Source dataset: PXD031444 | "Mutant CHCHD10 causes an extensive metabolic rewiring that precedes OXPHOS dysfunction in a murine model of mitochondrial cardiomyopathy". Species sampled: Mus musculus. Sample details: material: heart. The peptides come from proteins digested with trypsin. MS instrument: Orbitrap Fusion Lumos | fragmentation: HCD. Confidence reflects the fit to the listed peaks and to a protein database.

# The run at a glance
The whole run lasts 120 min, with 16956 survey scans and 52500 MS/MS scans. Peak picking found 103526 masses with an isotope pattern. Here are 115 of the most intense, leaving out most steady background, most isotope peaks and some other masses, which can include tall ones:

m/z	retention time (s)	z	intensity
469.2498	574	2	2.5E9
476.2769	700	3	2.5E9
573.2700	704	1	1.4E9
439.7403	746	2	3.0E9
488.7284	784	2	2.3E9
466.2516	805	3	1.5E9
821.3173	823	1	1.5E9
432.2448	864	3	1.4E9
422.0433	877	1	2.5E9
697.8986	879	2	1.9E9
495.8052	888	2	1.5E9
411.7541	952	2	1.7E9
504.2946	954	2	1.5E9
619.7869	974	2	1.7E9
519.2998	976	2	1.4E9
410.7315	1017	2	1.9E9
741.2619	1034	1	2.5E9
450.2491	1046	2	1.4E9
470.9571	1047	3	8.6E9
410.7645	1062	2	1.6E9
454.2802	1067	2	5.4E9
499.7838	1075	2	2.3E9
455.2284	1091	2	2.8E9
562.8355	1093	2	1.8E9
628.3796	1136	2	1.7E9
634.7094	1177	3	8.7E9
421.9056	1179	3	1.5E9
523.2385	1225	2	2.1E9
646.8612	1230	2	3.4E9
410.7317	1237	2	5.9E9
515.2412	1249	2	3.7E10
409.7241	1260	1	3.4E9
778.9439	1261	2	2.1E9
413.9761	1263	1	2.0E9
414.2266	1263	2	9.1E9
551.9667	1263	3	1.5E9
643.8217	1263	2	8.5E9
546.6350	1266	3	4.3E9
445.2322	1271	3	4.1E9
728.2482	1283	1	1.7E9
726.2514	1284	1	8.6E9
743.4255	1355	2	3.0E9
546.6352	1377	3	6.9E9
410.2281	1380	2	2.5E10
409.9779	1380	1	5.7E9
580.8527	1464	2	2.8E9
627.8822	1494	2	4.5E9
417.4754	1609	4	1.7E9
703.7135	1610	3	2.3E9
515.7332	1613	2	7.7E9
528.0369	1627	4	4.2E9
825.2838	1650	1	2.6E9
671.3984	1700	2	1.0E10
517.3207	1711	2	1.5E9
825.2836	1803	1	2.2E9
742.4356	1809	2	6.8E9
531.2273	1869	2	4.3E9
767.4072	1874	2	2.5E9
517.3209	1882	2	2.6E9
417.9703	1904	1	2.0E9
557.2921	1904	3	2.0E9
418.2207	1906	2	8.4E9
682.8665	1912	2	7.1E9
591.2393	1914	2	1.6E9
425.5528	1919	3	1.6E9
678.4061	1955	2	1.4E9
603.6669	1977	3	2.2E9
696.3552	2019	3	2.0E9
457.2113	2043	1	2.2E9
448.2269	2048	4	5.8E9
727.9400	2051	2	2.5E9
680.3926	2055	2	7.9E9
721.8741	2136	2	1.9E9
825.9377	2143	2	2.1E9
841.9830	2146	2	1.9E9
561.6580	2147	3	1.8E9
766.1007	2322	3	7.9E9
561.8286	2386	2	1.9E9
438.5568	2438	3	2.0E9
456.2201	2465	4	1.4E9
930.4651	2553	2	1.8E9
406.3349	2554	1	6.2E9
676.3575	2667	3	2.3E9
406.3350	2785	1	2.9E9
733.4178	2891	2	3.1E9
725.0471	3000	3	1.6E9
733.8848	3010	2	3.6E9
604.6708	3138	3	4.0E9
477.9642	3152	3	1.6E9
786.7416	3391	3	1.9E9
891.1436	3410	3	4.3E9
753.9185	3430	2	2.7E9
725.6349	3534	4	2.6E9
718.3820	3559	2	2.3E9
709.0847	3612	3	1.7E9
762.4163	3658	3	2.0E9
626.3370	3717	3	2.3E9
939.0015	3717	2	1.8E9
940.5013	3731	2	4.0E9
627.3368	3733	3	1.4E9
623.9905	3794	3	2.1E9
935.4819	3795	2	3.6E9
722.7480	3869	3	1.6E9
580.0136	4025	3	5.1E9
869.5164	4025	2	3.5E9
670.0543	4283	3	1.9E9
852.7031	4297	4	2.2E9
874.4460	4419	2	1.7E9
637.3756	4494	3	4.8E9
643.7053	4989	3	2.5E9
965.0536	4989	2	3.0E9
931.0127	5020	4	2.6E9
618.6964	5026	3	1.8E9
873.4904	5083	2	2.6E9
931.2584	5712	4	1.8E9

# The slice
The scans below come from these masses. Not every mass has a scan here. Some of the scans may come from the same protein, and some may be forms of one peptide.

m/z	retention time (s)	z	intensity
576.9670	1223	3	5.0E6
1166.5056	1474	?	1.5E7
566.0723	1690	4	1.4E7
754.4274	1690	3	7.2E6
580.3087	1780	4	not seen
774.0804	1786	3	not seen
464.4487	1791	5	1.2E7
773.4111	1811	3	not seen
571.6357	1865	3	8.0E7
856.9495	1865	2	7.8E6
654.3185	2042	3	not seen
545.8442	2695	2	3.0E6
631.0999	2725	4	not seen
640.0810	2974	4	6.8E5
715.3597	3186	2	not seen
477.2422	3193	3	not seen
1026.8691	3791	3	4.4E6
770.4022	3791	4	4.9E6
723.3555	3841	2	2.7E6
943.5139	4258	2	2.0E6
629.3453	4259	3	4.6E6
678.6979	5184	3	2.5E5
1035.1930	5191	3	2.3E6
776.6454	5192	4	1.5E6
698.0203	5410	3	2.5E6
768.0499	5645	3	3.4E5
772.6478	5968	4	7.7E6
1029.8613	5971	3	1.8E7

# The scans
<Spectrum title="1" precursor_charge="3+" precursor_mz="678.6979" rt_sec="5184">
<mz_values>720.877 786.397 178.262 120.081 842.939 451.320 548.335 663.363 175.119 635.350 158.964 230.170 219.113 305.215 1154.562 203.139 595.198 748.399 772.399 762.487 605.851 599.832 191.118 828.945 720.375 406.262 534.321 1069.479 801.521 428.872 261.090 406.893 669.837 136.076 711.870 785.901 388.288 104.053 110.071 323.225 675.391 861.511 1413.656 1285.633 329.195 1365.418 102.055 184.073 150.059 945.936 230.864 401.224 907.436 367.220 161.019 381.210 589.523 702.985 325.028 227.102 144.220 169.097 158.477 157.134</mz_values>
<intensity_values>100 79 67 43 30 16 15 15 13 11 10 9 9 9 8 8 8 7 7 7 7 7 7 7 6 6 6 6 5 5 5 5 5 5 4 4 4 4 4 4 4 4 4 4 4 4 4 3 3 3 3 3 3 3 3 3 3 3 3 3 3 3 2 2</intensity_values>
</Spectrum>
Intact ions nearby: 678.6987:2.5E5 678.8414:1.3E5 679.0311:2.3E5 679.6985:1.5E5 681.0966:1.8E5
Sequence: (+304.21)-TQEK(+304.21)DDDMLFAL
Posterior probability: 0.99
Source protein: Target of Myb1 membrane trafficking protein (Tom1, O88746)
Peaks accounted for: y2 at 203.139; b1 at 406.262; b2 at 534.321; b3 at 663.363; b4++ at 548.335; b5++ at 605.851; b7++ at 720.877; b8++ at 786.397; b9++ at 842.939; b7-H2O++ at 711.870; int(FA-CO) at 191.118; int(FA) at 219.113; imm E at 102.055; imm M at 104.053; imm F at 120.081; intact tag at 305.215

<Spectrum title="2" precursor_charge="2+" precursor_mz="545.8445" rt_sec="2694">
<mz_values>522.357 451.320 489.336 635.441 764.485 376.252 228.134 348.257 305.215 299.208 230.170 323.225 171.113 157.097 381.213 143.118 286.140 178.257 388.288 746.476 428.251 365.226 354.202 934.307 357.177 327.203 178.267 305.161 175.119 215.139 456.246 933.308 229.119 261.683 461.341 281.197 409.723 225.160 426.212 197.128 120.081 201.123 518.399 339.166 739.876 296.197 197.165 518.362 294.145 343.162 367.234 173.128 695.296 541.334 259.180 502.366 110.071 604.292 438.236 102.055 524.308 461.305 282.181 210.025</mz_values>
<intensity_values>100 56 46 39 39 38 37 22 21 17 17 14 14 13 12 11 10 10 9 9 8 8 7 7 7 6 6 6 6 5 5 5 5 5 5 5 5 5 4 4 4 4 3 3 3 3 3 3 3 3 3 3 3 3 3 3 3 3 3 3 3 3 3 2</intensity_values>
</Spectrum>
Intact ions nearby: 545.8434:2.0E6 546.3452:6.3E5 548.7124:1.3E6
Sequence: GLGVEIAK(+304.21)
Posterior probability: 0.99
Source protein: Ubiquitin-like modifier-activating enzyme 1 (Uba1, Q02053) (or a close relative)
Peaks accounted for: y1 at 451.320; y2 at 522.357; y3 at 635.441; y4 at 764.485; b2 at 171.113; b3 at 228.134; b4 at 327.203; b5 at 456.246; y4-H2O at 746.476; b5-H2O at 438.236; a2 at 143.118; a4 at 299.208; a5 at 428.251; int(GV) at 157.097; int(VE-CO) at 201.123; int(VE) at 229.119; int(GVE) at 286.140; imm E at 102.055; intact tag at 305.215

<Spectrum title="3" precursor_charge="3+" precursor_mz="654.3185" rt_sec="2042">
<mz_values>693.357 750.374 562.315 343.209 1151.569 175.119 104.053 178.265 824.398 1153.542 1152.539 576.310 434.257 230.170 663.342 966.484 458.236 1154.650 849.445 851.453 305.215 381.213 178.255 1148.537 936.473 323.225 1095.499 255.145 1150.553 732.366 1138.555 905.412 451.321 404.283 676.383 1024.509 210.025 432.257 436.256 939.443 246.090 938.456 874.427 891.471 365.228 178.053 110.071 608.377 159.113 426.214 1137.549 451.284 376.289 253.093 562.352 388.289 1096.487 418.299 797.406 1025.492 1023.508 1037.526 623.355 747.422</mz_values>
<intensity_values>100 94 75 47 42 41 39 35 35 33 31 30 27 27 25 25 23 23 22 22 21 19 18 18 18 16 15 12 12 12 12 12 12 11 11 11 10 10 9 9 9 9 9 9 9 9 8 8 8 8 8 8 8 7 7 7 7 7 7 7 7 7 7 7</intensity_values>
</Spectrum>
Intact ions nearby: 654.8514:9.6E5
Sequence: (+304.21)-EQMMNSSVSSGSGSLR
Posterior probability: 0.99
Source protein: Disks large homolog 1 (Dlg1, Q811D0)
Peaks accounted for: y1 at 175.119; y4 at 432.257; y6 at 576.310; y7 at 663.342; y8 at 750.374; y9 at 849.445; y10 at 936.473; y11 at 1023.508; y12 at 1137.549; b1 at 434.257; b2 at 562.315; b3 at 693.357; b4 at 824.398; y8-H2O at 732.366; int(MN) at 246.090; imm M at 104.053; intact tag at 305.215

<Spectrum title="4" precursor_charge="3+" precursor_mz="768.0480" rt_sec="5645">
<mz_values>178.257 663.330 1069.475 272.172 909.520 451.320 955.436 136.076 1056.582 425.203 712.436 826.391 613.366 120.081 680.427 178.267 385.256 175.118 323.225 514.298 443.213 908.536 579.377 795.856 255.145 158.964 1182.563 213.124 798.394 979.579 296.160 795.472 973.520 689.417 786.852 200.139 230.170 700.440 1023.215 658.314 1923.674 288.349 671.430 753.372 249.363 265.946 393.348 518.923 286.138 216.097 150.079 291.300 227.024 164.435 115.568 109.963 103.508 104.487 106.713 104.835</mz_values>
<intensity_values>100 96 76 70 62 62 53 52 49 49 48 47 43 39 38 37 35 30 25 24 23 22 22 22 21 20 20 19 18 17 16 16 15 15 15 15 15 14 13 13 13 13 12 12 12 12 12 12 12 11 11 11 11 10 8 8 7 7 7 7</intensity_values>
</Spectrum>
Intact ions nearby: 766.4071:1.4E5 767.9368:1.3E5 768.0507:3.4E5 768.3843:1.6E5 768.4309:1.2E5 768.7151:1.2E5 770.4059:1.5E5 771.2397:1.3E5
Sequence: (+304.21)-NDEYENLFNM(+15.99)VVEIPR
Posterior probability: 0.99
Source protein: Inorganic pyrophosphatase 2, mitochondrial (Ppa2, Q91VM9)
Peaks accounted for: y1 at 175.118; y2 at 272.172; y3 at 385.256; y4 at 514.298; y5 at 613.366; y6 at 712.436; y8 at 973.520; b3 at 663.330; b4 at 826.391; b5 at 955.436; b6 at 1069.475; b7 at 1182.563; y2-NH3 at 255.145; y7-CH4SO at 795.472; y8-CH4SO at 909.520; y9-CH4SO at 1056.582; a4 at 798.394; imm F at 120.081; imm Y at 136.076

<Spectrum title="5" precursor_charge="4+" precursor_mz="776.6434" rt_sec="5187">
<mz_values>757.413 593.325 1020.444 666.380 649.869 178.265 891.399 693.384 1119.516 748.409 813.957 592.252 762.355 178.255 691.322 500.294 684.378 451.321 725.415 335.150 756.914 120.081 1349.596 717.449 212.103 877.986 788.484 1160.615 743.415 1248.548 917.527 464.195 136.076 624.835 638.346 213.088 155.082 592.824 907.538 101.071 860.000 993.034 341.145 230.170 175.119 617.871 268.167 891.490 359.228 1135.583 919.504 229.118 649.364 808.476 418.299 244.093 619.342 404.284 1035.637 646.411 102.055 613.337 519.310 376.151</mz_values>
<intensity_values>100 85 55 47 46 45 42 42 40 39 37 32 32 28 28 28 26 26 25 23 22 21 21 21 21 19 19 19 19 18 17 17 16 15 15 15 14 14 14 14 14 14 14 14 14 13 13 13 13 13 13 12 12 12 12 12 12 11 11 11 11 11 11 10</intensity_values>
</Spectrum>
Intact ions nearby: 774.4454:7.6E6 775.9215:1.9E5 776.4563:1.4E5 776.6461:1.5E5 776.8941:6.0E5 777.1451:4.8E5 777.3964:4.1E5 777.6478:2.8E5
Sequence: (+304.21)-K(+304.21)M(+15.99)DADLSQLQTEVEEAVQEC(+57.02)R
Posterior probability: 0.99
Source protein: Myosin-7 (Myh7, Q91Z83)
Peaks accounted for: y1 at 175.119; y2 at 335.150; y3 at 464.195; y4 at 592.252; y5 at 691.322; y6 at 762.355; y7 at 891.399; y8 at 1020.444; y9 at 1119.516; y10 at 1248.548; y11 at 1349.596; b3++ at 500.294; b5++ at 593.325; b6++ at 649.869; b7++ at 693.384; b8++ at 757.413; b9++ at 813.957; b10++ at 877.986; b12++ at 993.034; b7-H2O++ at 684.378; b8-H2O++ at 748.409; b11-H2O++ at 919.504; int(DL) at 229.118; imm Q at 101.071; imm E at 102.055

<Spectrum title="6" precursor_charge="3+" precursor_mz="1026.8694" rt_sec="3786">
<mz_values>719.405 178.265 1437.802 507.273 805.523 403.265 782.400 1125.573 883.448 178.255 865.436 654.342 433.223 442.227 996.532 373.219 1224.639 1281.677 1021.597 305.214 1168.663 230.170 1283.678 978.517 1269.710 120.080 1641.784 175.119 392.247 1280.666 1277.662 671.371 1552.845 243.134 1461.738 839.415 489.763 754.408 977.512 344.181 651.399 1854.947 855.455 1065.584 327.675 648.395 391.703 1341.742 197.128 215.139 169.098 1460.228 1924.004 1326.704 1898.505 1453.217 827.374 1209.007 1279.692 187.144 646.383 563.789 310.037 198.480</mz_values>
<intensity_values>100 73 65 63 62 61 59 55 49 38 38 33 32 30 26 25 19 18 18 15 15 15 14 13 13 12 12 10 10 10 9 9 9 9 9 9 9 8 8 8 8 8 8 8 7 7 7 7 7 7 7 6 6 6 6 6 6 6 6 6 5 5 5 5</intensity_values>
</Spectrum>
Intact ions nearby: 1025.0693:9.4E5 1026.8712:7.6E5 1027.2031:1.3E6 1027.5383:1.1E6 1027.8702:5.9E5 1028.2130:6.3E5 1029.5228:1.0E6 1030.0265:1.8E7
Sequence: (+304.21)-SDFQTLEVTSNDPATFTDK(+304.21)PTR
Posterior probability: 0.99
Source protein: Platelet endothelial cell adhesion molecule (Pecam1, Q08481)
Peaks accounted for: y1 at 175.119; y3 at 373.219; y4 at 805.523; y4++ at 403.265; y6 at 1021.597; y7 at 1168.663; y8 at 1269.710; y10 at 1437.802; y10++ at 719.405; y14 at 1854.947; y15++ at 977.512; b1 at 392.247; b2 at 507.273; b3 at 654.342; b4 at 782.400; b5 at 883.448; b6 at 996.532; b7 at 1125.573; b8 at 1224.639; b12 at 1641.784; y20-H2O++ at 1277.662; b5-H2O at 865.436; b6-H2O at 978.517; a4 at 754.408; a5 at 855.455; int(PA) at 169.098; int(TL-CO) at 187.144; int(TL-H2O) at 197.128; int(TL) at 215.139; int(LE) at 243.134; int(TLE) at 344.181; imm F at 120.080; intact tag at 305.214

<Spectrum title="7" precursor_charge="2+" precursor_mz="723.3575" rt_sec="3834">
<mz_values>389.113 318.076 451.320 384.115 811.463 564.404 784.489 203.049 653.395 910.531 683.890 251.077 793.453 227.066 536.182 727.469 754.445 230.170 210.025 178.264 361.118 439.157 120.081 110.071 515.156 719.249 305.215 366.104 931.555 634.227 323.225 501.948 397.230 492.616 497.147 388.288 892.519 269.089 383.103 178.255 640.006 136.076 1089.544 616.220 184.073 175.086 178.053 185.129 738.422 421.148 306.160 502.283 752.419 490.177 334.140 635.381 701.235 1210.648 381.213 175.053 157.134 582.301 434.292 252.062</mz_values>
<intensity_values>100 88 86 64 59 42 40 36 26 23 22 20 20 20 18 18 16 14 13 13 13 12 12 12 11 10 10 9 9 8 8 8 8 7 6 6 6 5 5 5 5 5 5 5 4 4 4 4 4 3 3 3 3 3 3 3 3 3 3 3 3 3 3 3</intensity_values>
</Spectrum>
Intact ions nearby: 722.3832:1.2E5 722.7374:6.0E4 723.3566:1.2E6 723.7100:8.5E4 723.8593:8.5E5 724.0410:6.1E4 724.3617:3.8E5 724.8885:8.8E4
Sequence: DH(+15.99)DMFGYIK(+304.21)
Posterior probability: 0.99
Source protein: NADH dehydrogenase [ubiquinone] 1 subunit C2 (Ndufc2, Q9CQ54)
Peaks accounted for: y1 at 451.320; y2 at 564.404; y3 at 727.469; y4 at 784.489; y5 at 931.555; b2 at 269.089; b3 at 384.115; b4 at 515.156; b6 at 719.249; y1-NH3 at 434.292; b2-H2O at 251.077; b3-H2O at 366.104; b4-H2O at 497.147; b6-H2O at 701.235; imm H at 110.071; imm F at 120.081; imm Y at 136.076; intact tag at 305.215

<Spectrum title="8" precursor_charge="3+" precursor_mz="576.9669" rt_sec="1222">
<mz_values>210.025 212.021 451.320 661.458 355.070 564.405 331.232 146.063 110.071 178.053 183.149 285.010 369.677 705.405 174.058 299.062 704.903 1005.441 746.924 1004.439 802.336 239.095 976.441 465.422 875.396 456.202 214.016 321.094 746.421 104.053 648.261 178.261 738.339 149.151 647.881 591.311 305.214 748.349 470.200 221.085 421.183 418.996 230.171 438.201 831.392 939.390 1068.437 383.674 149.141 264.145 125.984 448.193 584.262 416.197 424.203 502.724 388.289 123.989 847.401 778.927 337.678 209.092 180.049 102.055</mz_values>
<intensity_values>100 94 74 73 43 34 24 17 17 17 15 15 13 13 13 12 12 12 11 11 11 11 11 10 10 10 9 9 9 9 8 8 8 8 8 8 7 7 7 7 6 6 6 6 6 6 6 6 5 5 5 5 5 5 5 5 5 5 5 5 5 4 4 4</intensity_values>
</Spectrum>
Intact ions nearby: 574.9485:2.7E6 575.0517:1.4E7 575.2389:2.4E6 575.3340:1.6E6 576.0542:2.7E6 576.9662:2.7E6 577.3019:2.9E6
Sequence: (+42.01)-MM(+15.99)NGRPGHEPLK(+304.21)
Posterior probability: 0.95
Source protein: NADH dehydrogenase [ubiquinone] 1 subunit C2 (Ndufc2, Q9CQ54)
Peaks accounted for: y1 at 451.320; y2 at 564.405; y3 at 661.458; y3++ at 331.232; y9++ at 647.881; y10++ at 704.903; b1 at 174.058; b2 at 321.094; b5 at 648.261; b7 at 802.336; b8 at 939.390; b8++ at 470.200; b9 at 1068.437; b5-CH4SO at 584.262; b7-CH4SO at 738.339; b8-CH4SO at 875.396; b9-CH4SO at 1004.439; a1 at 146.063; int(PGHE) at 421.183; imm E at 102.055; imm M at 104.053; imm H at 110.071; intact tag at 305.214; y10++ M+1 at 705.405; b9-CH4SO M+1 at 1005.441

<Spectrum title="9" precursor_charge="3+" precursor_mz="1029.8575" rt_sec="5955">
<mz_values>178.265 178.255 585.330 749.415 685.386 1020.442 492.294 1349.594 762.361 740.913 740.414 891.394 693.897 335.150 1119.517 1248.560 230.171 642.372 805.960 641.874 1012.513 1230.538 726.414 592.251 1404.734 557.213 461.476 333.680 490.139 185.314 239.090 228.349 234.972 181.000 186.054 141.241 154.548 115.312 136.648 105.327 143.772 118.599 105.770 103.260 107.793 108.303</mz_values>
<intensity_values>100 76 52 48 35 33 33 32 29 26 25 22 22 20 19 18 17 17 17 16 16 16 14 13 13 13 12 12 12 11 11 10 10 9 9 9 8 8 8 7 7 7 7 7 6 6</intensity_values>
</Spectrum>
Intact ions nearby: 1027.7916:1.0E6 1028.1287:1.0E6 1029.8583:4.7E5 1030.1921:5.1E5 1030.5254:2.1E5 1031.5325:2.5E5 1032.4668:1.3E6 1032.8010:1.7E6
Compared with scan 5, this peptide measures about 15.99 Da lighter. Shared peaks include scan 5's y2, y4, y6, y7, y8, y9, y10 and y11. Moved by the same mass, divided by the ion's charge: that scan's b3++ to 492.294, b5++ to 585.330, b6++ to 641.874, b7++ to 685.386, b8++ to 749.415.
Sequence: (+304.21)-K(+304.21)MDADLSQLQTEVEEAVQEC(+57.02)R
Posterior probability: 0.99
Source protein: Myosin-7 (Myh7, Q91Z83)
Peaks accounted for: y2 at 335.150; y4 at 592.251; y6 at 762.361; y7 at 891.394; y8 at 1020.442; y9 at 1119.517; y10 at 1248.560; y11 at 1349.594; b3++ at 492.294; b5++ at 585.330; b6++ at 641.874; b7++ at 685.386; b8++ at 749.415; b9++ at 805.960; y10-H2O at 1230.538; b8-H2O++ at 740.414; b8-NH3++ at 740.913; b6++ M+1 at 642.372

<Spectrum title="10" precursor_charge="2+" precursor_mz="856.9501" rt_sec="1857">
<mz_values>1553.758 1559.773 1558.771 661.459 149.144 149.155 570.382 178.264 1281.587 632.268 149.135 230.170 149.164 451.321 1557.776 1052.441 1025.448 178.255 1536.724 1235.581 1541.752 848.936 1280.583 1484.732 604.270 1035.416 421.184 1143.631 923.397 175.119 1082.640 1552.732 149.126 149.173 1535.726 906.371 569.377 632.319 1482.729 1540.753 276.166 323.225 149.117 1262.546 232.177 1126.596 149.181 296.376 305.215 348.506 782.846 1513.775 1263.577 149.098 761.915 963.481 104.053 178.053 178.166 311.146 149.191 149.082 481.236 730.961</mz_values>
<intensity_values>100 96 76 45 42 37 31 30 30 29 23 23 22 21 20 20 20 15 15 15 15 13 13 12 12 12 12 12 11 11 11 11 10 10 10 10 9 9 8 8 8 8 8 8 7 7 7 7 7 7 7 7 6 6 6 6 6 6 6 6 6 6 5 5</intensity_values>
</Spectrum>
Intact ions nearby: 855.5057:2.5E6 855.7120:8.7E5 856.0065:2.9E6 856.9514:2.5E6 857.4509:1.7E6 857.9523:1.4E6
Relative to scan 8, this peptide measures about 15.99 Da lighter. Shared peaks include that scan's y1 and y3. Shifted by that mass: scan 8's b5 to 632.268, b8 to 923.397, b9 to 1052.441.
Sequence: (+42.01)-MMNGRPGHEPLK(+304.21)
Posterior probability: 0.90
Source protein: NADH dehydrogenase [ubiquinone] 1 subunit C2 (Ndufc2, Q9CQ54)
Peaks accounted for: y1 at 451.321; y3 at 661.459; b5 at 632.268; b8 at 923.397; b9 at 1052.441; y11-NH3++ at 761.915; b8-NH3 at 906.371; b9-NH3 at 1035.416; a5 at 604.270; imm M at 104.053; intact tag at 305.215

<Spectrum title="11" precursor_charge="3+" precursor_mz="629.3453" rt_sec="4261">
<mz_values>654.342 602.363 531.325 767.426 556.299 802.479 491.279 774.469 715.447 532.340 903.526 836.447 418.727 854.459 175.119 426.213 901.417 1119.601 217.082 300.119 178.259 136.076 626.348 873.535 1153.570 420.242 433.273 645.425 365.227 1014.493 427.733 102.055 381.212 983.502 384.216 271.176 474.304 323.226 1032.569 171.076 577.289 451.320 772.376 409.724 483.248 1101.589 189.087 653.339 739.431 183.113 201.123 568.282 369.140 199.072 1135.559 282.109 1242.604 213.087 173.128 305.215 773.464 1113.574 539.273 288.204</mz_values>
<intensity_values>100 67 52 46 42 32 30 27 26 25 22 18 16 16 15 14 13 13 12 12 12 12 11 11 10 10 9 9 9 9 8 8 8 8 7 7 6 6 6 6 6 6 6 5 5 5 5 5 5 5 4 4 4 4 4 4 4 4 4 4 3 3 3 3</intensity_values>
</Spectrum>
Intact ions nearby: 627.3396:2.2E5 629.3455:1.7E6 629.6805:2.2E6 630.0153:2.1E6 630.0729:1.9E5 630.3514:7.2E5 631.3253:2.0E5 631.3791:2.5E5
Sequence: (+304.21)-DAYISETSIAGSVLR
Posterior probability: 0.99
Source protein: Coagulation factor XIII B chain (F13b, Q07968)
Peaks accounted for: y1 at 175.119; y2 at 288.204; y4 at 474.304; y5 at 531.325; y6 at 602.363; y7 at 715.447; y8 at 802.479; y9 at 903.526; y10 at 1032.569; y11 at 1119.601; b1 at 420.242; b2 at 491.279; b3 at 654.342; b4 at 767.426; b5 at 854.459; b6 at 983.502; y2-NH3 at 271.176; y11-H2O at 1101.589; b5-H2O at 836.447; b8-H2O at 1153.570; a3 at 626.348; a4 at 739.431; int(TS-H2O) at 171.076; int(IS-CO) at 173.128; int(IS-H2O) at 183.113; int(TS) at 189.087; int(SE-H2O) at 199.072; int(IS) at 201.123; int(SE) at 217.082; imm E at 102.055; imm Y at 136.076; intact tag at 305.215
Another precursor seems to contribute: (+304.21)-QVIEVLETDPHFR/3 at m/z 629.68, with b2 at 532.340; y4 at 556.299; b3 at 645.425; y6 at 772.376; b4 at 774.469; b5 at 873.535; y7 at 901.417; y9 at 1113.574; y10 at 1242.604

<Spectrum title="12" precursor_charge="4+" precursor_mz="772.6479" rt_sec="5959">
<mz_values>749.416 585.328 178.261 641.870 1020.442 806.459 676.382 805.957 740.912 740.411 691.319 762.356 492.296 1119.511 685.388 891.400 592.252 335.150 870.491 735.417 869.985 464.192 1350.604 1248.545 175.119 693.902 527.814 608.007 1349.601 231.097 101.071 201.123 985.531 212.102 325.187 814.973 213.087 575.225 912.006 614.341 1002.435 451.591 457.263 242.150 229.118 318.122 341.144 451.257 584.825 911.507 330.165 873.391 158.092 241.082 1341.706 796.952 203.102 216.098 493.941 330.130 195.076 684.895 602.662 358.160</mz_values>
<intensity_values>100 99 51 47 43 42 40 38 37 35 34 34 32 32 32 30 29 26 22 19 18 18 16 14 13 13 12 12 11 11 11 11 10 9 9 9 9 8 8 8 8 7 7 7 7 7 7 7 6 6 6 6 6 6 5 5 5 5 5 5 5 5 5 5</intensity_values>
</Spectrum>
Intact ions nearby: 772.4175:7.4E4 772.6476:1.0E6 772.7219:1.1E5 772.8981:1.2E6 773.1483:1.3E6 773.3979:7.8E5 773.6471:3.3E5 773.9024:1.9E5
The same neutral mass as scan 9, at another charge and at about the same time. The peaks in common include scan 9's y2, y4, y6, y7, y8, y9, y10 and y11.
Sequence: (+304.21)-K(+304.21)MDADLSQLQTEVEEAVQEC(+57.02)R
Posterior probability: 0.99
Source protein: Myosin-7 (Myh7, Q91Z83)
Peaks accounted for: y1 at 175.119; y2 at 335.150; y3 at 464.192; y4 at 592.252; y5 at 691.319; y6 at 762.356; y7 at 891.400; y8 at 1020.442; y9 at 1119.511; y10 at 1248.545; y11 at 1349.601; b3++ at 492.296; b4++ at 527.814; b5++ at 585.328; b6++ at 641.870; b7++ at 685.388; b8++ at 749.416; b9++ at 805.957; b10++ at 869.985; y1-NH3 at 158.092; y2-NH3 at 318.122; y4-NH3 at 575.225; y7-H2O at 873.391; y8-H2O at 1002.435; b7-H2O++ at 676.382; b8-H2O++ at 740.411; b9-H2O++ at 796.952; b11-H2O++ at 911.507; int(LS) at 201.123; int(TE-CO) at 203.102; int(TE-H2O) at 213.087; int(SQ) at 216.098; int(DL) at 229.118; int(TE) at 231.097; int(QL) at 242.150; int(EEA) at 330.130; int(TEV) at 330.165; int(EVE) at 358.160; imm Q at 101.071; b8-H2O++ M+1 at 740.912; b9++ M+1 at 806.459; b10++ M+1 at 870.491; b11-H2O++ M+1 at 912.006; y11 M+1 at 1350.604

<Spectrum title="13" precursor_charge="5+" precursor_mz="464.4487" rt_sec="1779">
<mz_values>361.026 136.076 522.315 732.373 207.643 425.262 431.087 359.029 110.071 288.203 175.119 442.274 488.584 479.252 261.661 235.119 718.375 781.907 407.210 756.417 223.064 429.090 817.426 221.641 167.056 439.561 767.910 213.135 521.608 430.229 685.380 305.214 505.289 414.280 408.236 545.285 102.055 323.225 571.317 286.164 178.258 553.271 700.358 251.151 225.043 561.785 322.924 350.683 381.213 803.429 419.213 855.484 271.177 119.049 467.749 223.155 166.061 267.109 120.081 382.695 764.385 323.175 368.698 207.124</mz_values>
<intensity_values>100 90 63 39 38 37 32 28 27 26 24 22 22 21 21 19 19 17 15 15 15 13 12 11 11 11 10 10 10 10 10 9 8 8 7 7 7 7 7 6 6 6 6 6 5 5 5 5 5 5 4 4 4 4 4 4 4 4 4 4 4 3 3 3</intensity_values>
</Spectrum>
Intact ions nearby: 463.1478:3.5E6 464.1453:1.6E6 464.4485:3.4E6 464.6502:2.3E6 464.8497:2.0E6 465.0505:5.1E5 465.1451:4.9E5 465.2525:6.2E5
Sequence: (+304.21)-HEEHERPPFVAYPHLR
Posterior probability: 0.99
Source protein: Cytochrome c oxidase subunit 6A1, mitochondrial (Cox6a1, P43024)
Peaks accounted for: y1 at 175.119; y2 at 288.203; y3 at 425.262; y3++ at 213.135; y4 at 522.315; y4++ at 261.661; y5 at 685.380; y6 at 756.417; y7 at 855.484; b1 at 442.274; b1++ at 221.641; b2 at 571.317; b2++ at 286.164; b3 at 700.358; b3++ at 350.683; b4++ at 419.213; b6++ at 561.785; b7+++ at 407.210; b8+++ at 439.561; b9++ at 732.373; b9+++ at 488.584; b10++ at 781.907; b10+++ at 521.608; b11++ at 817.426; b11+++ at 545.285; y2-NH3 at 271.177; y3-NH3 at 408.236; y4-NH3 at 505.289; b6-NH3++ at 553.271; a1 at 414.280; int(PH-CO) at 207.124; int(HL-CO) at 223.155; int(PH) at 235.119; int(HL) at 251.151; int(EH) at 267.109; imm E at 102.055; imm H at 110.071; imm F at 120.081; imm Y at 136.076; intact tag at 305.214

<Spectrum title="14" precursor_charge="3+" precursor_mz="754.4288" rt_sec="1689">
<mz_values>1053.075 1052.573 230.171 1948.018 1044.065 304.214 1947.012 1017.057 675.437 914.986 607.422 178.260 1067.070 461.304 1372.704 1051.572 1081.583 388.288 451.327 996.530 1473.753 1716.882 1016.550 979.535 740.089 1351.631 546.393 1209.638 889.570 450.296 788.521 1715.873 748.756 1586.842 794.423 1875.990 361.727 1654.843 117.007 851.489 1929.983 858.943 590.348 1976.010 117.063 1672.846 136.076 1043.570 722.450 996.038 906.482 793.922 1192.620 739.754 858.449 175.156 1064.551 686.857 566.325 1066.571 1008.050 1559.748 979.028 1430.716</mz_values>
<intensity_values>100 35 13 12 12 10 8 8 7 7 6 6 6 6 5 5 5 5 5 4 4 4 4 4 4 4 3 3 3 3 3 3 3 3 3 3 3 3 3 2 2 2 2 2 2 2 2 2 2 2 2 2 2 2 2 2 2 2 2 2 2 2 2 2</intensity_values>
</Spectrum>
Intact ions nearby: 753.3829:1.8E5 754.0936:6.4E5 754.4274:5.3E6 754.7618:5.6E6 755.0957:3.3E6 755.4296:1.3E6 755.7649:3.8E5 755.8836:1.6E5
Sequence: IK(+304.21)ELTYQTEEDRK(+304.21)
Posterior probability: 0.99
Source protein: Myosin-7 (Myh7, Q91Z83)
Peaks accounted for: y2 at 607.422; y2++ at 304.214; y3 at 722.450; y3++ at 361.727; y4 at 851.489; y6 at 1081.583; y7 at 1209.638; y8 at 1372.704; y8++ at 686.857; y9 at 1473.753; y10 at 1586.842; y10++ at 793.922; y11 at 1715.873; y11++ at 858.449; b2 at 546.393; b3 at 675.437; b4 at 788.521; b5 at 889.570; b11 at 1654.843; y6-NH3 at 1064.551; y7-NH3 at 1192.620; parent-NH3+++ at 748.756; imm Y at 136.076; y10++ M+1 at 794.423; y11 M+1 at 1716.882

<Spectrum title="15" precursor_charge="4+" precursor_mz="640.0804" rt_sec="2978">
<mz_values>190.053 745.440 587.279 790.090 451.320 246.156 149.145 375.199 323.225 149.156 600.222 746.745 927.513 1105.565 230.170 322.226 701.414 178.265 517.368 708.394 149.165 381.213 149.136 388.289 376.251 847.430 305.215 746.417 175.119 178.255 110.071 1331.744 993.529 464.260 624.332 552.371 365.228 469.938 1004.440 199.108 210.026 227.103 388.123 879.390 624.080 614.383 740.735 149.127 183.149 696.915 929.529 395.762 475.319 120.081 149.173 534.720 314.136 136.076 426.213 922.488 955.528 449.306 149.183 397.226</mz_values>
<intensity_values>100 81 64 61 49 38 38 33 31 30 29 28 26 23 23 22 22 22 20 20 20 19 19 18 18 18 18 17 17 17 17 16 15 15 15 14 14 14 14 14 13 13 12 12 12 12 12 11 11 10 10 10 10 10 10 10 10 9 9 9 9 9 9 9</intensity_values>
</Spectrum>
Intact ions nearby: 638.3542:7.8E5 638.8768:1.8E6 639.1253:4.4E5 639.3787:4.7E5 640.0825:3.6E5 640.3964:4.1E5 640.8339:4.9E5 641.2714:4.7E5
Sequence: (+42.01)-M(+15.99)MNGRPGHEPLK(+304.21)FLPDEAR
Posterior probability: 0.90
Other candidates: (+42.01)-MM(+15.99)NGRPGHEPLK(+304.21)FLPDEAR - 0.10
Source protein: NADH dehydrogenase [ubiquinone] 1 subunit C2 (Ndufc2, Q9CQ54)
Peaks accounted for, taking the likeliest candidate: y1 at 175.119; y2 at 246.156; y3 at 375.199; y5 at 587.279; y7 at 847.430; y9++ at 696.915; y10++ at 745.440; y14++ at 955.528; y16+++ at 708.394; y17+++ at 746.417; y18+++ at 790.090; b1 at 190.053; b9++ at 534.720; b9-CH4SO at 1004.440; parent-CH4SO++++ at 624.080; imm H at 110.071; imm F at 120.081; intact tag at 305.215; parent-CH4SO++++ M+1 at 624.332; y17+++ M+1 at 746.745

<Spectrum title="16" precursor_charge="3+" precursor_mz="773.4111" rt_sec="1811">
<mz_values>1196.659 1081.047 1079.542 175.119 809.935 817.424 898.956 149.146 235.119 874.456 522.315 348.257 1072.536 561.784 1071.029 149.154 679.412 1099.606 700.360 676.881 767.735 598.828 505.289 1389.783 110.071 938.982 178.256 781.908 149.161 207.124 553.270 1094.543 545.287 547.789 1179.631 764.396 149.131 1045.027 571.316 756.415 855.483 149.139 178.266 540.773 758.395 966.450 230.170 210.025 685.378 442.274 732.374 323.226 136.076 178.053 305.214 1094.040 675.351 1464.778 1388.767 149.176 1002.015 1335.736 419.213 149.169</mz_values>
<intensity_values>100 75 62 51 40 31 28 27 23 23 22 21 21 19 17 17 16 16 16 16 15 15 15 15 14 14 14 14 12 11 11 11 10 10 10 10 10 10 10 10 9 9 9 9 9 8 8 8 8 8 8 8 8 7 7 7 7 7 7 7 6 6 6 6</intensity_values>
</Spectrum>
The same neutral mass as scan 13, in a different charge state. Shared peaks include that scan's b9++, b10++, b11++, y1, y4, y5, y6 and y7.
Sequence: (+304.21)-HEEHERPPFVAYPHLR
Posterior probability: 0.99
Source protein: Cytochrome c oxidase subunit 6A1, mitochondrial (Cox6a1, P43024)
Peaks accounted for: y1 at 175.119; y4 at 522.315; y5 at 685.378; y6 at 756.415; y7 at 855.483; y9 at 1099.606; y10 at 1196.659; y10++ at 598.828; y11++ at 676.881; y13++ at 809.935; y14++ at 874.456; y15++ at 938.982; b1 at 442.274; b2 at 571.316; b3 at 700.360; b4++ at 419.213; b6++ at 561.784; b9++ at 732.374; b10++ at 781.908; b11++ at 817.424; b12++ at 898.956; y4-NH3 at 505.289; y10-NH3 at 1179.631; y11-NH3 at 1335.736; y12-NH3 at 1464.778; b6-NH3++ at 553.270; parent-NH3+++ at 767.735; int(PH-CO) at 207.124; int(PH) at 235.119; int(PPFVAY) at 675.351; imm H at 110.071; imm Y at 136.076; intact tag at 305.214

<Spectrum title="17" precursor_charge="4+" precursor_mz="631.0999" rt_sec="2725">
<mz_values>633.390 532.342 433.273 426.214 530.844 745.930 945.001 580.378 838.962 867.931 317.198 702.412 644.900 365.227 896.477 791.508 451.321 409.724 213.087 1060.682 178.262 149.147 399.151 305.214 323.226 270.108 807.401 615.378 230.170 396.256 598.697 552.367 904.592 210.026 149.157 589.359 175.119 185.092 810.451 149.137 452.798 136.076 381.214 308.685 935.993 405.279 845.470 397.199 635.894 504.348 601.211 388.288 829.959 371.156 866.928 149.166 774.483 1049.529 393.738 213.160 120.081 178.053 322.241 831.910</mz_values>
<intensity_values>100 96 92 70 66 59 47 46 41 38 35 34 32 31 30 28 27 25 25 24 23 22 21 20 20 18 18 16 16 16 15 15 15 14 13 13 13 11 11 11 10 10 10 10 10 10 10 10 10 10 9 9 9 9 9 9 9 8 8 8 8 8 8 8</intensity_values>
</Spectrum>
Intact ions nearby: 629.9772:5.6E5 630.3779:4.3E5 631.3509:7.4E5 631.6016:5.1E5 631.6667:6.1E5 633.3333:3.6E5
Sequence: (+304.21)-QVTPDGESDEVGVIPSK(+304.21)R
Posterior probability: 0.99
Source protein: Disks large homolog 1 (Dlg1, Q811D0)
Peaks accounted for: y1 at 175.119; y4 at 791.508; y4++ at 396.256; y5 at 904.592; y5++ at 452.798; y7 at 1060.682; y7++ at 530.844; y8++ at 580.378; y9++ at 644.900; y10++ at 702.412; y11++ at 745.930; y12++ at 810.451; y13++ at 838.962; y14++ at 896.477; y15++ at 945.001; b1 at 433.273; b2 at 532.342; b3 at 633.390; b5 at 845.470; y4-NH3 at 774.483; y9-H2O++ at 635.894; y13-H2O++ at 829.959; y15-H2O++ at 935.993; b3-H2O at 615.378; a1 at 405.279; a2 at 504.348; int(PS) at 185.092; int(PD) at 213.087; int(VI) at 213.160; int(PDG) at 270.108; int(TPDG) at 371.156; int(PDGE) at 399.151; int(PDGESD) at 601.211; intact tag at 305.214

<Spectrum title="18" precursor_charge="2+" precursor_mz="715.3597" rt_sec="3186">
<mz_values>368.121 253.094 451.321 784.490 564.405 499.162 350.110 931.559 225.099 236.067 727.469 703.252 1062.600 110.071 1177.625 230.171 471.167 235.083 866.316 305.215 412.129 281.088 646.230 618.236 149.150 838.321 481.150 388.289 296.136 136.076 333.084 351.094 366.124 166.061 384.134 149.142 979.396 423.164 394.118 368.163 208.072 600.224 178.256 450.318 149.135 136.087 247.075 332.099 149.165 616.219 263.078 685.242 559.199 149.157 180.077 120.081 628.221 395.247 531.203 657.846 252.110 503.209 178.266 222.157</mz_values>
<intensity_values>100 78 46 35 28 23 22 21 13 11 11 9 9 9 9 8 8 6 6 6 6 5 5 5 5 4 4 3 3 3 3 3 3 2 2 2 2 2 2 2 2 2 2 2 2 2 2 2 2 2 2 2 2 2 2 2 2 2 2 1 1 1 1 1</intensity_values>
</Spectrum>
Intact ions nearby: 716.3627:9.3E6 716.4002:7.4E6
Relative to scan 7, the neutral mass is about 16.00 Da lighter. The peaks in common include scan 7's y1, y2, y3, y4 and y5. Moved by the same mass: that scan's b2 to 253.094, b3 to 368.121, b4 to 499.162, b6 to 703.252.
Sequence: DHDMFGYIK(+304.21)
Posterior probability: 0.99
Source protein: NADH dehydrogenase [ubiquinone] 1 subunit C2 (Ndufc2, Q9CQ54)
Peaks accounted for: y1 at 451.321; y2 at 564.405; y3 at 727.469; y4 at 784.490; y5 at 931.559; y6 at 1062.600; y7 at 1177.625; y8++ at 657.846; b2 at 253.094; b3 at 368.121; b4 at 499.162; b5 at 646.230; b6 at 703.252; b7 at 866.316; b8 at 979.396; b2-H2O at 235.083; b3-H2O at 350.110; b4-H2O at 481.150; b5-H2O at 628.221; b6-H2O at 685.242; a2 at 225.099; a4 at 471.167; a5 at 618.236; a7 at 838.321; int(DM) at 247.075; int(FGY) at 368.163; int(HDM) at 384.134; int(HDMF) at 531.203; imm H at 110.071; imm F at 120.081; imm Y at 136.076; intact tag at 305.215

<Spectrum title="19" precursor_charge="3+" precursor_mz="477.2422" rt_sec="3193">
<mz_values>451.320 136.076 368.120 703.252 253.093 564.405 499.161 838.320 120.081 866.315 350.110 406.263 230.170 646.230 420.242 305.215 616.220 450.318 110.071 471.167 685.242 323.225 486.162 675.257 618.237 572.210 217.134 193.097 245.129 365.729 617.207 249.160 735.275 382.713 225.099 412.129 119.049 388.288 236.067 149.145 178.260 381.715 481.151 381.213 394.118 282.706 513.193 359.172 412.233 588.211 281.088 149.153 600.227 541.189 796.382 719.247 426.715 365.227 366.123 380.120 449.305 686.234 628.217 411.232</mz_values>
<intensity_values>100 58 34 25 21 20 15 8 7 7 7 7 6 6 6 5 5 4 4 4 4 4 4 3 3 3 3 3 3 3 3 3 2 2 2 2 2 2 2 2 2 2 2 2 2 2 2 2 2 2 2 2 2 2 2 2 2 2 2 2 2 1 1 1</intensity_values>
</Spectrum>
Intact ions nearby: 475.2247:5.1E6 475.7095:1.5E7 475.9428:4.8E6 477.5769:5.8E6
Same neutral mass as scan 18, in a different charge state and at about the same time. Recurring here: scan 18's b2, b3, b4, b5, b6, b7, y1 and y2.
Sequence: DHDMFGYIK(+304.21)
Posterior probability: 0.99
Source protein: NADH dehydrogenase [ubiquinone] 1 subunit C2 (Ndufc2, Q9CQ54)
Peaks accounted for: y1 at 451.320; y2 at 564.405; y2++ at 282.706; b2 at 253.093; b3 at 368.120; b4 at 499.161; b5 at 646.230; b6 at 703.252; b7 at 866.315; b3-H2O at 350.110; b4-H2O at 481.151; b5-H2O at 628.217; b6-H2O at 685.242; a2 at 225.099; a4 at 471.167; a5 at 618.237; a6 at 675.257; a7 at 838.320; imm H at 110.071; imm F at 120.081; imm Y at 136.076; intact tag at 305.215

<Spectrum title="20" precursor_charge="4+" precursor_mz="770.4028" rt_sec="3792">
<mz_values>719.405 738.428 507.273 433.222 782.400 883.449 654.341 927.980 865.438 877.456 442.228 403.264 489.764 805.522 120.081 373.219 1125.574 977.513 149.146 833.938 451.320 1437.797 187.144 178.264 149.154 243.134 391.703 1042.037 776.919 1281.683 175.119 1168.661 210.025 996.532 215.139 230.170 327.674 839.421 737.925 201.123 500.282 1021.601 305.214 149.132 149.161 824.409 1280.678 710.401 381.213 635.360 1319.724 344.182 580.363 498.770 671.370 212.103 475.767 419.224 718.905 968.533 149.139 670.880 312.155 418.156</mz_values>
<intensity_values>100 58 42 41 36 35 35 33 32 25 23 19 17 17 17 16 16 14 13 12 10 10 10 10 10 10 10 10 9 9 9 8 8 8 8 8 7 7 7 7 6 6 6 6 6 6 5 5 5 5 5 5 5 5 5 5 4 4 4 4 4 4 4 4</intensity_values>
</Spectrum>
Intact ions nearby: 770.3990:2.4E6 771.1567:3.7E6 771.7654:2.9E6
Same neutral mass as scan 6, in a different charge state and at about the same time. The peaks in common include that scan's y3, y4, y4++, y6, y7, y10, y10++ and y15++.
Sequence: (+304.21)-SDFQTLEVTSNDPATFTDK(+304.21)PTR
Posterior probability: 0.99
Source protein: Platelet endothelial cell adhesion molecule (Pecam1, Q08481)
Peaks accounted for: y1 at 175.119; y3 at 373.219; y4 at 805.522; y4++ at 403.264; y6 at 1021.601; y7 at 1168.661; y8++ at 635.360; y9++ at 670.880; y10 at 1437.797; y10++ at 719.405; y11++ at 776.919; y12++ at 833.938; y13++ at 877.456; y14++ at 927.980; y15++ at 977.513; y16++ at 1042.037; b2 at 507.273; b3 at 654.341; b4 at 782.400; b5 at 883.449; b6 at 996.532; b7 at 1125.574; y10-H2O++ at 710.401; b5-H2O at 865.438; a6 at 968.533; int(TL-CO) at 187.144; int(VT) at 201.123; int(TL) at 215.139; int(LE) at 243.134; int(TLE) at 344.182; int(TSND) at 418.156; imm F at 120.081; intact tag at 305.214

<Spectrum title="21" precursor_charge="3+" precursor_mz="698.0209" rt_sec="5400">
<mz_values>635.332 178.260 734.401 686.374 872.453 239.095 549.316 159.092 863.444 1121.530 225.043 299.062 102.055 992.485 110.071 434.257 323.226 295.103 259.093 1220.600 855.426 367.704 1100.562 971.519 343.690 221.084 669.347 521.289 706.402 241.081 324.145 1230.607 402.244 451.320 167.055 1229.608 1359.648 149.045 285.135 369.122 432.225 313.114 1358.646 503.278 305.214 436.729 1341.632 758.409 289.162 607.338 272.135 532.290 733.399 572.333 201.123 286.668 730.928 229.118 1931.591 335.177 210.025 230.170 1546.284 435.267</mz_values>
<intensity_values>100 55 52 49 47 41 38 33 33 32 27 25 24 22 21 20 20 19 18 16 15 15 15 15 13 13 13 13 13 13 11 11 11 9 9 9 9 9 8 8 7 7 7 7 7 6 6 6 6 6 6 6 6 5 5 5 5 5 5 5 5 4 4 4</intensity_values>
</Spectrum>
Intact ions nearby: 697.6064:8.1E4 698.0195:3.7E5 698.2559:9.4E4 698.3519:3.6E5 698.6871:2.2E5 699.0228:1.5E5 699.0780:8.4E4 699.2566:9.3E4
Sequence: (+304.21)-ESNVEEEVWHFLRN
Posterior probability: 0.99
Source protein: Inorganic pyrophosphatase 2, mitochondrial (Ppa2, Q91VM9)
Peaks accounted for: y2 at 289.162; y3 at 402.244; y4 at 549.316; y5 at 686.374; y5++ at 343.690; y6 at 872.453; y6++ at 436.729; y7 at 971.519; y8 at 1100.562; y9 at 1229.608; y10 at 1358.646; b1 at 434.257; b2 at 521.289; b3 at 635.332; b4 at 734.401; b5 at 863.444; b6 at 992.485; b7 at 1121.530; b8 at 1220.600; y2-NH3 at 272.135; y4-NH3 at 532.290; y5-NH3 at 669.347; y5-NH3++ at 335.177; y6-NH3 at 855.426; y10-NH3 at 1341.632; b2-H2O at 503.278; a3 at 607.338; a4 at 706.402; int(VE-CO) at 201.123; int(VE) at 229.118; int(EE-H2O) at 241.081; int(EE) at 259.093; int(HF) at 285.135; int(WH) at 324.145; imm E at 102.055; imm H at 110.071; imm W at 159.092; intact tag at 305.214; y9 M+1 at 1230.607; y10 M+1 at 1359.648

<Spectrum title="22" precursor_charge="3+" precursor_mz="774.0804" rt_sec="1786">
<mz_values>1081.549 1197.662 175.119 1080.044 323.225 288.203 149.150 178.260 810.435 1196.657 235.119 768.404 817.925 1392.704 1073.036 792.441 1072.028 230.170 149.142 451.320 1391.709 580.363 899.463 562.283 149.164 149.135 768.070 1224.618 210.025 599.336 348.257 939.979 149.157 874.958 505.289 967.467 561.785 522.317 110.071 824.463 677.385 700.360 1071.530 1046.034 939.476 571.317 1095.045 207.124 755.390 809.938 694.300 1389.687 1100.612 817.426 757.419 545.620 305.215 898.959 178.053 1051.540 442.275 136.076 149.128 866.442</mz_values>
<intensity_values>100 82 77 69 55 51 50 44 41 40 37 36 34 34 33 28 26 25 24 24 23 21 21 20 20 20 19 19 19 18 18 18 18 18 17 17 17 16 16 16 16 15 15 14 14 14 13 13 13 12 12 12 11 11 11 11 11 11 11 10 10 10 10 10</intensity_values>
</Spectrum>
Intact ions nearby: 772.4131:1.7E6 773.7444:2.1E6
Sequence: (+304.21)-HEEHERPPFVAYPHLR isolated at M+2
Posterior probability: 0.99
Source protein: Cytochrome c oxidase subunit 6A1, mitochondrial (Cox6a1, P43024)
Peaks accounted for: y1 at 175.119; y2 at 288.203; y4 at 522.317; y10 at 1196.657; y13++ at 809.938; b1 at 442.275; b2 at 571.317; b3 at 700.360; b6++ at 561.785; b11++ at 817.426; b12++ at 898.959; y4-NH3 at 505.289; imm H at 110.071; imm Y at 136.076; intact tag at 305.215; b6++ M+1 at 562.283; y13++ M+1 at 810.435; b11++ M+1 at 817.925; b12++ M+1 at 899.463; y10 M+1 at 1197.662

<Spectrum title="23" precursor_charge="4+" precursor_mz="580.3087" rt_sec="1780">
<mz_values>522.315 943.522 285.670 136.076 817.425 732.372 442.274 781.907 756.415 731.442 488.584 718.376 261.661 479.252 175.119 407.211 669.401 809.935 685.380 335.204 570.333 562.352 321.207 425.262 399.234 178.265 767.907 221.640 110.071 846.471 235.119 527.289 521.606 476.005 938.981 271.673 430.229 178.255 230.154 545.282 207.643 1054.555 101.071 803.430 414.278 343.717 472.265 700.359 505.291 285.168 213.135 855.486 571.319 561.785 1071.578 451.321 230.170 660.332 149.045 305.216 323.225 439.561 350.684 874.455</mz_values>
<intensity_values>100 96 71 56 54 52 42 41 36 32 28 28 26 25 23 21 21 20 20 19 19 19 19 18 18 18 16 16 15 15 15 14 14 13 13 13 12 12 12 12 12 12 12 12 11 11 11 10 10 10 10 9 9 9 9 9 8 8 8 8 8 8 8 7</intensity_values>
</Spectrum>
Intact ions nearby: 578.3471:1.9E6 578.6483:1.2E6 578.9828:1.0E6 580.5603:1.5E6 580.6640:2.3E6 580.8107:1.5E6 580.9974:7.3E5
Same neutral mass as scan 13, at another charge and at about the same time. Shared peaks include that scan's y1, y3, y3++, y4, y4++, y5, y6 and y7.
Sequence: (+304.21)-HEEHERPPFVAYPHLR
Posterior probability: 0.99
Source protein: Cytochrome c oxidase subunit 6A1, mitochondrial (Cox6a1, P43024)
Peaks accounted for: y1 at 175.119; y3 at 425.262; y3++ at 213.135; y4 at 522.315; y4++ at 261.661; y5 at 685.380; y6 at 756.415; y7 at 855.486; y13++ at 809.935; y14++ at 874.455; y15++ at 938.981; b1 at 442.274; b1++ at 221.640; b2 at 571.319; b3 at 700.359; b3++ at 350.684; b6++ at 561.785; b7+++ at 407.211; b8+++ at 439.561; b9++ at 732.372; b9+++ at 488.584; b10++ at 781.907; b10+++ at 521.606; b11++ at 817.425; b11+++ at 545.282; y4-NH3 at 505.291; a1 at 414.278; int(PH) at 235.119; imm H at 110.071; imm Y at 136.076; intact tag at 305.216
Another precursor seems to contribute: (+304.21)-HQVQPDGSLVISR/3 at m/z 580.66, with b2 at 570.333; b3 at 669.401; y7 at 731.442; y8 at 846.471; y9 at 943.522; y10 at 1071.578

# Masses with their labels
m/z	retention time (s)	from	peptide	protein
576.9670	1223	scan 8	(+42.01)-MM(+15.99)NGRPGHEPLK(+304.21)	Ndufc2
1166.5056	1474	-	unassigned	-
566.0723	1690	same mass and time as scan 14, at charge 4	IK(+304.21)ELTYQTEEDRK(+304.21)	Myh7
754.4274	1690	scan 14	IK(+304.21)ELTYQTEEDRK(+304.21)	Myh7
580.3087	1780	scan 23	(+304.21)-HEEHERPPFVAYPHLR	Cox6a1
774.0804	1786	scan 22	(+304.21)-HEEHERPPFVAYPHLR isolated at M+2	Cox6a1
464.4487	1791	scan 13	(+304.21)-HEEHERPPFVAYPHLR	Cox6a1
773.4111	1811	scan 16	(+304.21)-HEEHERPPFVAYPHLR	Cox6a1
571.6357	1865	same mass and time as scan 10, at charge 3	(+42.01)-MMNGRPGHEPLK(+304.21)	Ndufc2
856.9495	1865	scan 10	(+42.01)-MMNGRPGHEPLK(+304.21)	Ndufc2
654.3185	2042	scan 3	(+304.21)-EQMMNSSVSSGSGSLR	Dlg1
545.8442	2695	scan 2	GLGVEIAK(+304.21)	Uba1 (or a close relative)
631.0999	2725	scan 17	(+304.21)-QVTPDGESDEVGVIPSK(+304.21)R	Dlg1
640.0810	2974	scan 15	(+42.01)-M(+15.99)MNGRPGHEPLK(+304.21)FLPDEAR (site uncertain)	Ndufc2
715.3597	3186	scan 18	DHDMFGYIK(+304.21)	Ndufc2
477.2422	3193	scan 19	DHDMFGYIK(+304.21)	Ndufc2
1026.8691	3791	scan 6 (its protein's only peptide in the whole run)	(+304.21)-SDFQTLEVTSNDPATFTDK(+304.21)PTR	Pecam1 (rests on one peptide)
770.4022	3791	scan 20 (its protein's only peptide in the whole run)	(+304.21)-SDFQTLEVTSNDPATFTDK(+304.21)PTR	Pecam1 (rests on one peptide)
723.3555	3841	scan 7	DH(+15.99)DMFGYIK(+304.21)	Ndufc2
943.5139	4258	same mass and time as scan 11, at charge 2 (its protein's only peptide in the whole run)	(+304.21)-DAYISETSIAGSVLR	F13b (rests on one peptide)
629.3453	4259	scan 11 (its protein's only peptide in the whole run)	(+304.21)-DAYISETSIAGSVLR	F13b (rests on one peptide)
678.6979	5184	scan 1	(+304.21)-TQEK(+304.21)DDDMLFAL	Tom1
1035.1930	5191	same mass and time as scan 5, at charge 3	(+304.21)-K(+304.21)M(+15.99)DADLSQLQTEVEEAVQEC(+57.02)R	Myh7
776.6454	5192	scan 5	(+304.21)-K(+304.21)M(+15.99)DADLSQLQTEVEEAVQEC(+57.02)R	Myh7
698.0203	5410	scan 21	(+304.21)-ESNVEEEVWHFLRN	Ppa2
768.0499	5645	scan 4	(+304.21)-NDEYENLFNM(+15.99)VVEIPR	Ppa2
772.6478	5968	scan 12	(+304.21)-K(+304.21)MDADLSQLQTEVEEAVQEC(+57.02)R	Myh7
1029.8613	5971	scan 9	(+304.21)-K(+304.21)MDADLSQLQTEVEEAVQEC(+57.02)R	Myh7

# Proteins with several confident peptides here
- Scans 3 and 17: 2 peptides of Disks large homolog 1 (Dlg1, Q811D0). These scans cover residues 562-577 and 628-645 of its 905 residues.
- Scans 4 and 21: 2 peptides of Inorganic pyrophosphatase 2, mitochondrial (Ppa2, Q91VM9). These scans cover residues 80-95 and 317-330 of its 330 residues.
- Scans 5, 9, 12 and 14: 2 peptides of Myosin-7 (Myh7, Q91Z83). These scans cover residues 1729-1749 and 1847-1859 of its 1935 residues.
- Scans 7, 8, 10, 15, 18 and 19: 3 peptides of NADH dehydrogenase [ubiquinone] 1 subunit C2 (Ndufc2, Q9CQ54). These scans cover residues 1-19 and 87-95 of its 120 residues.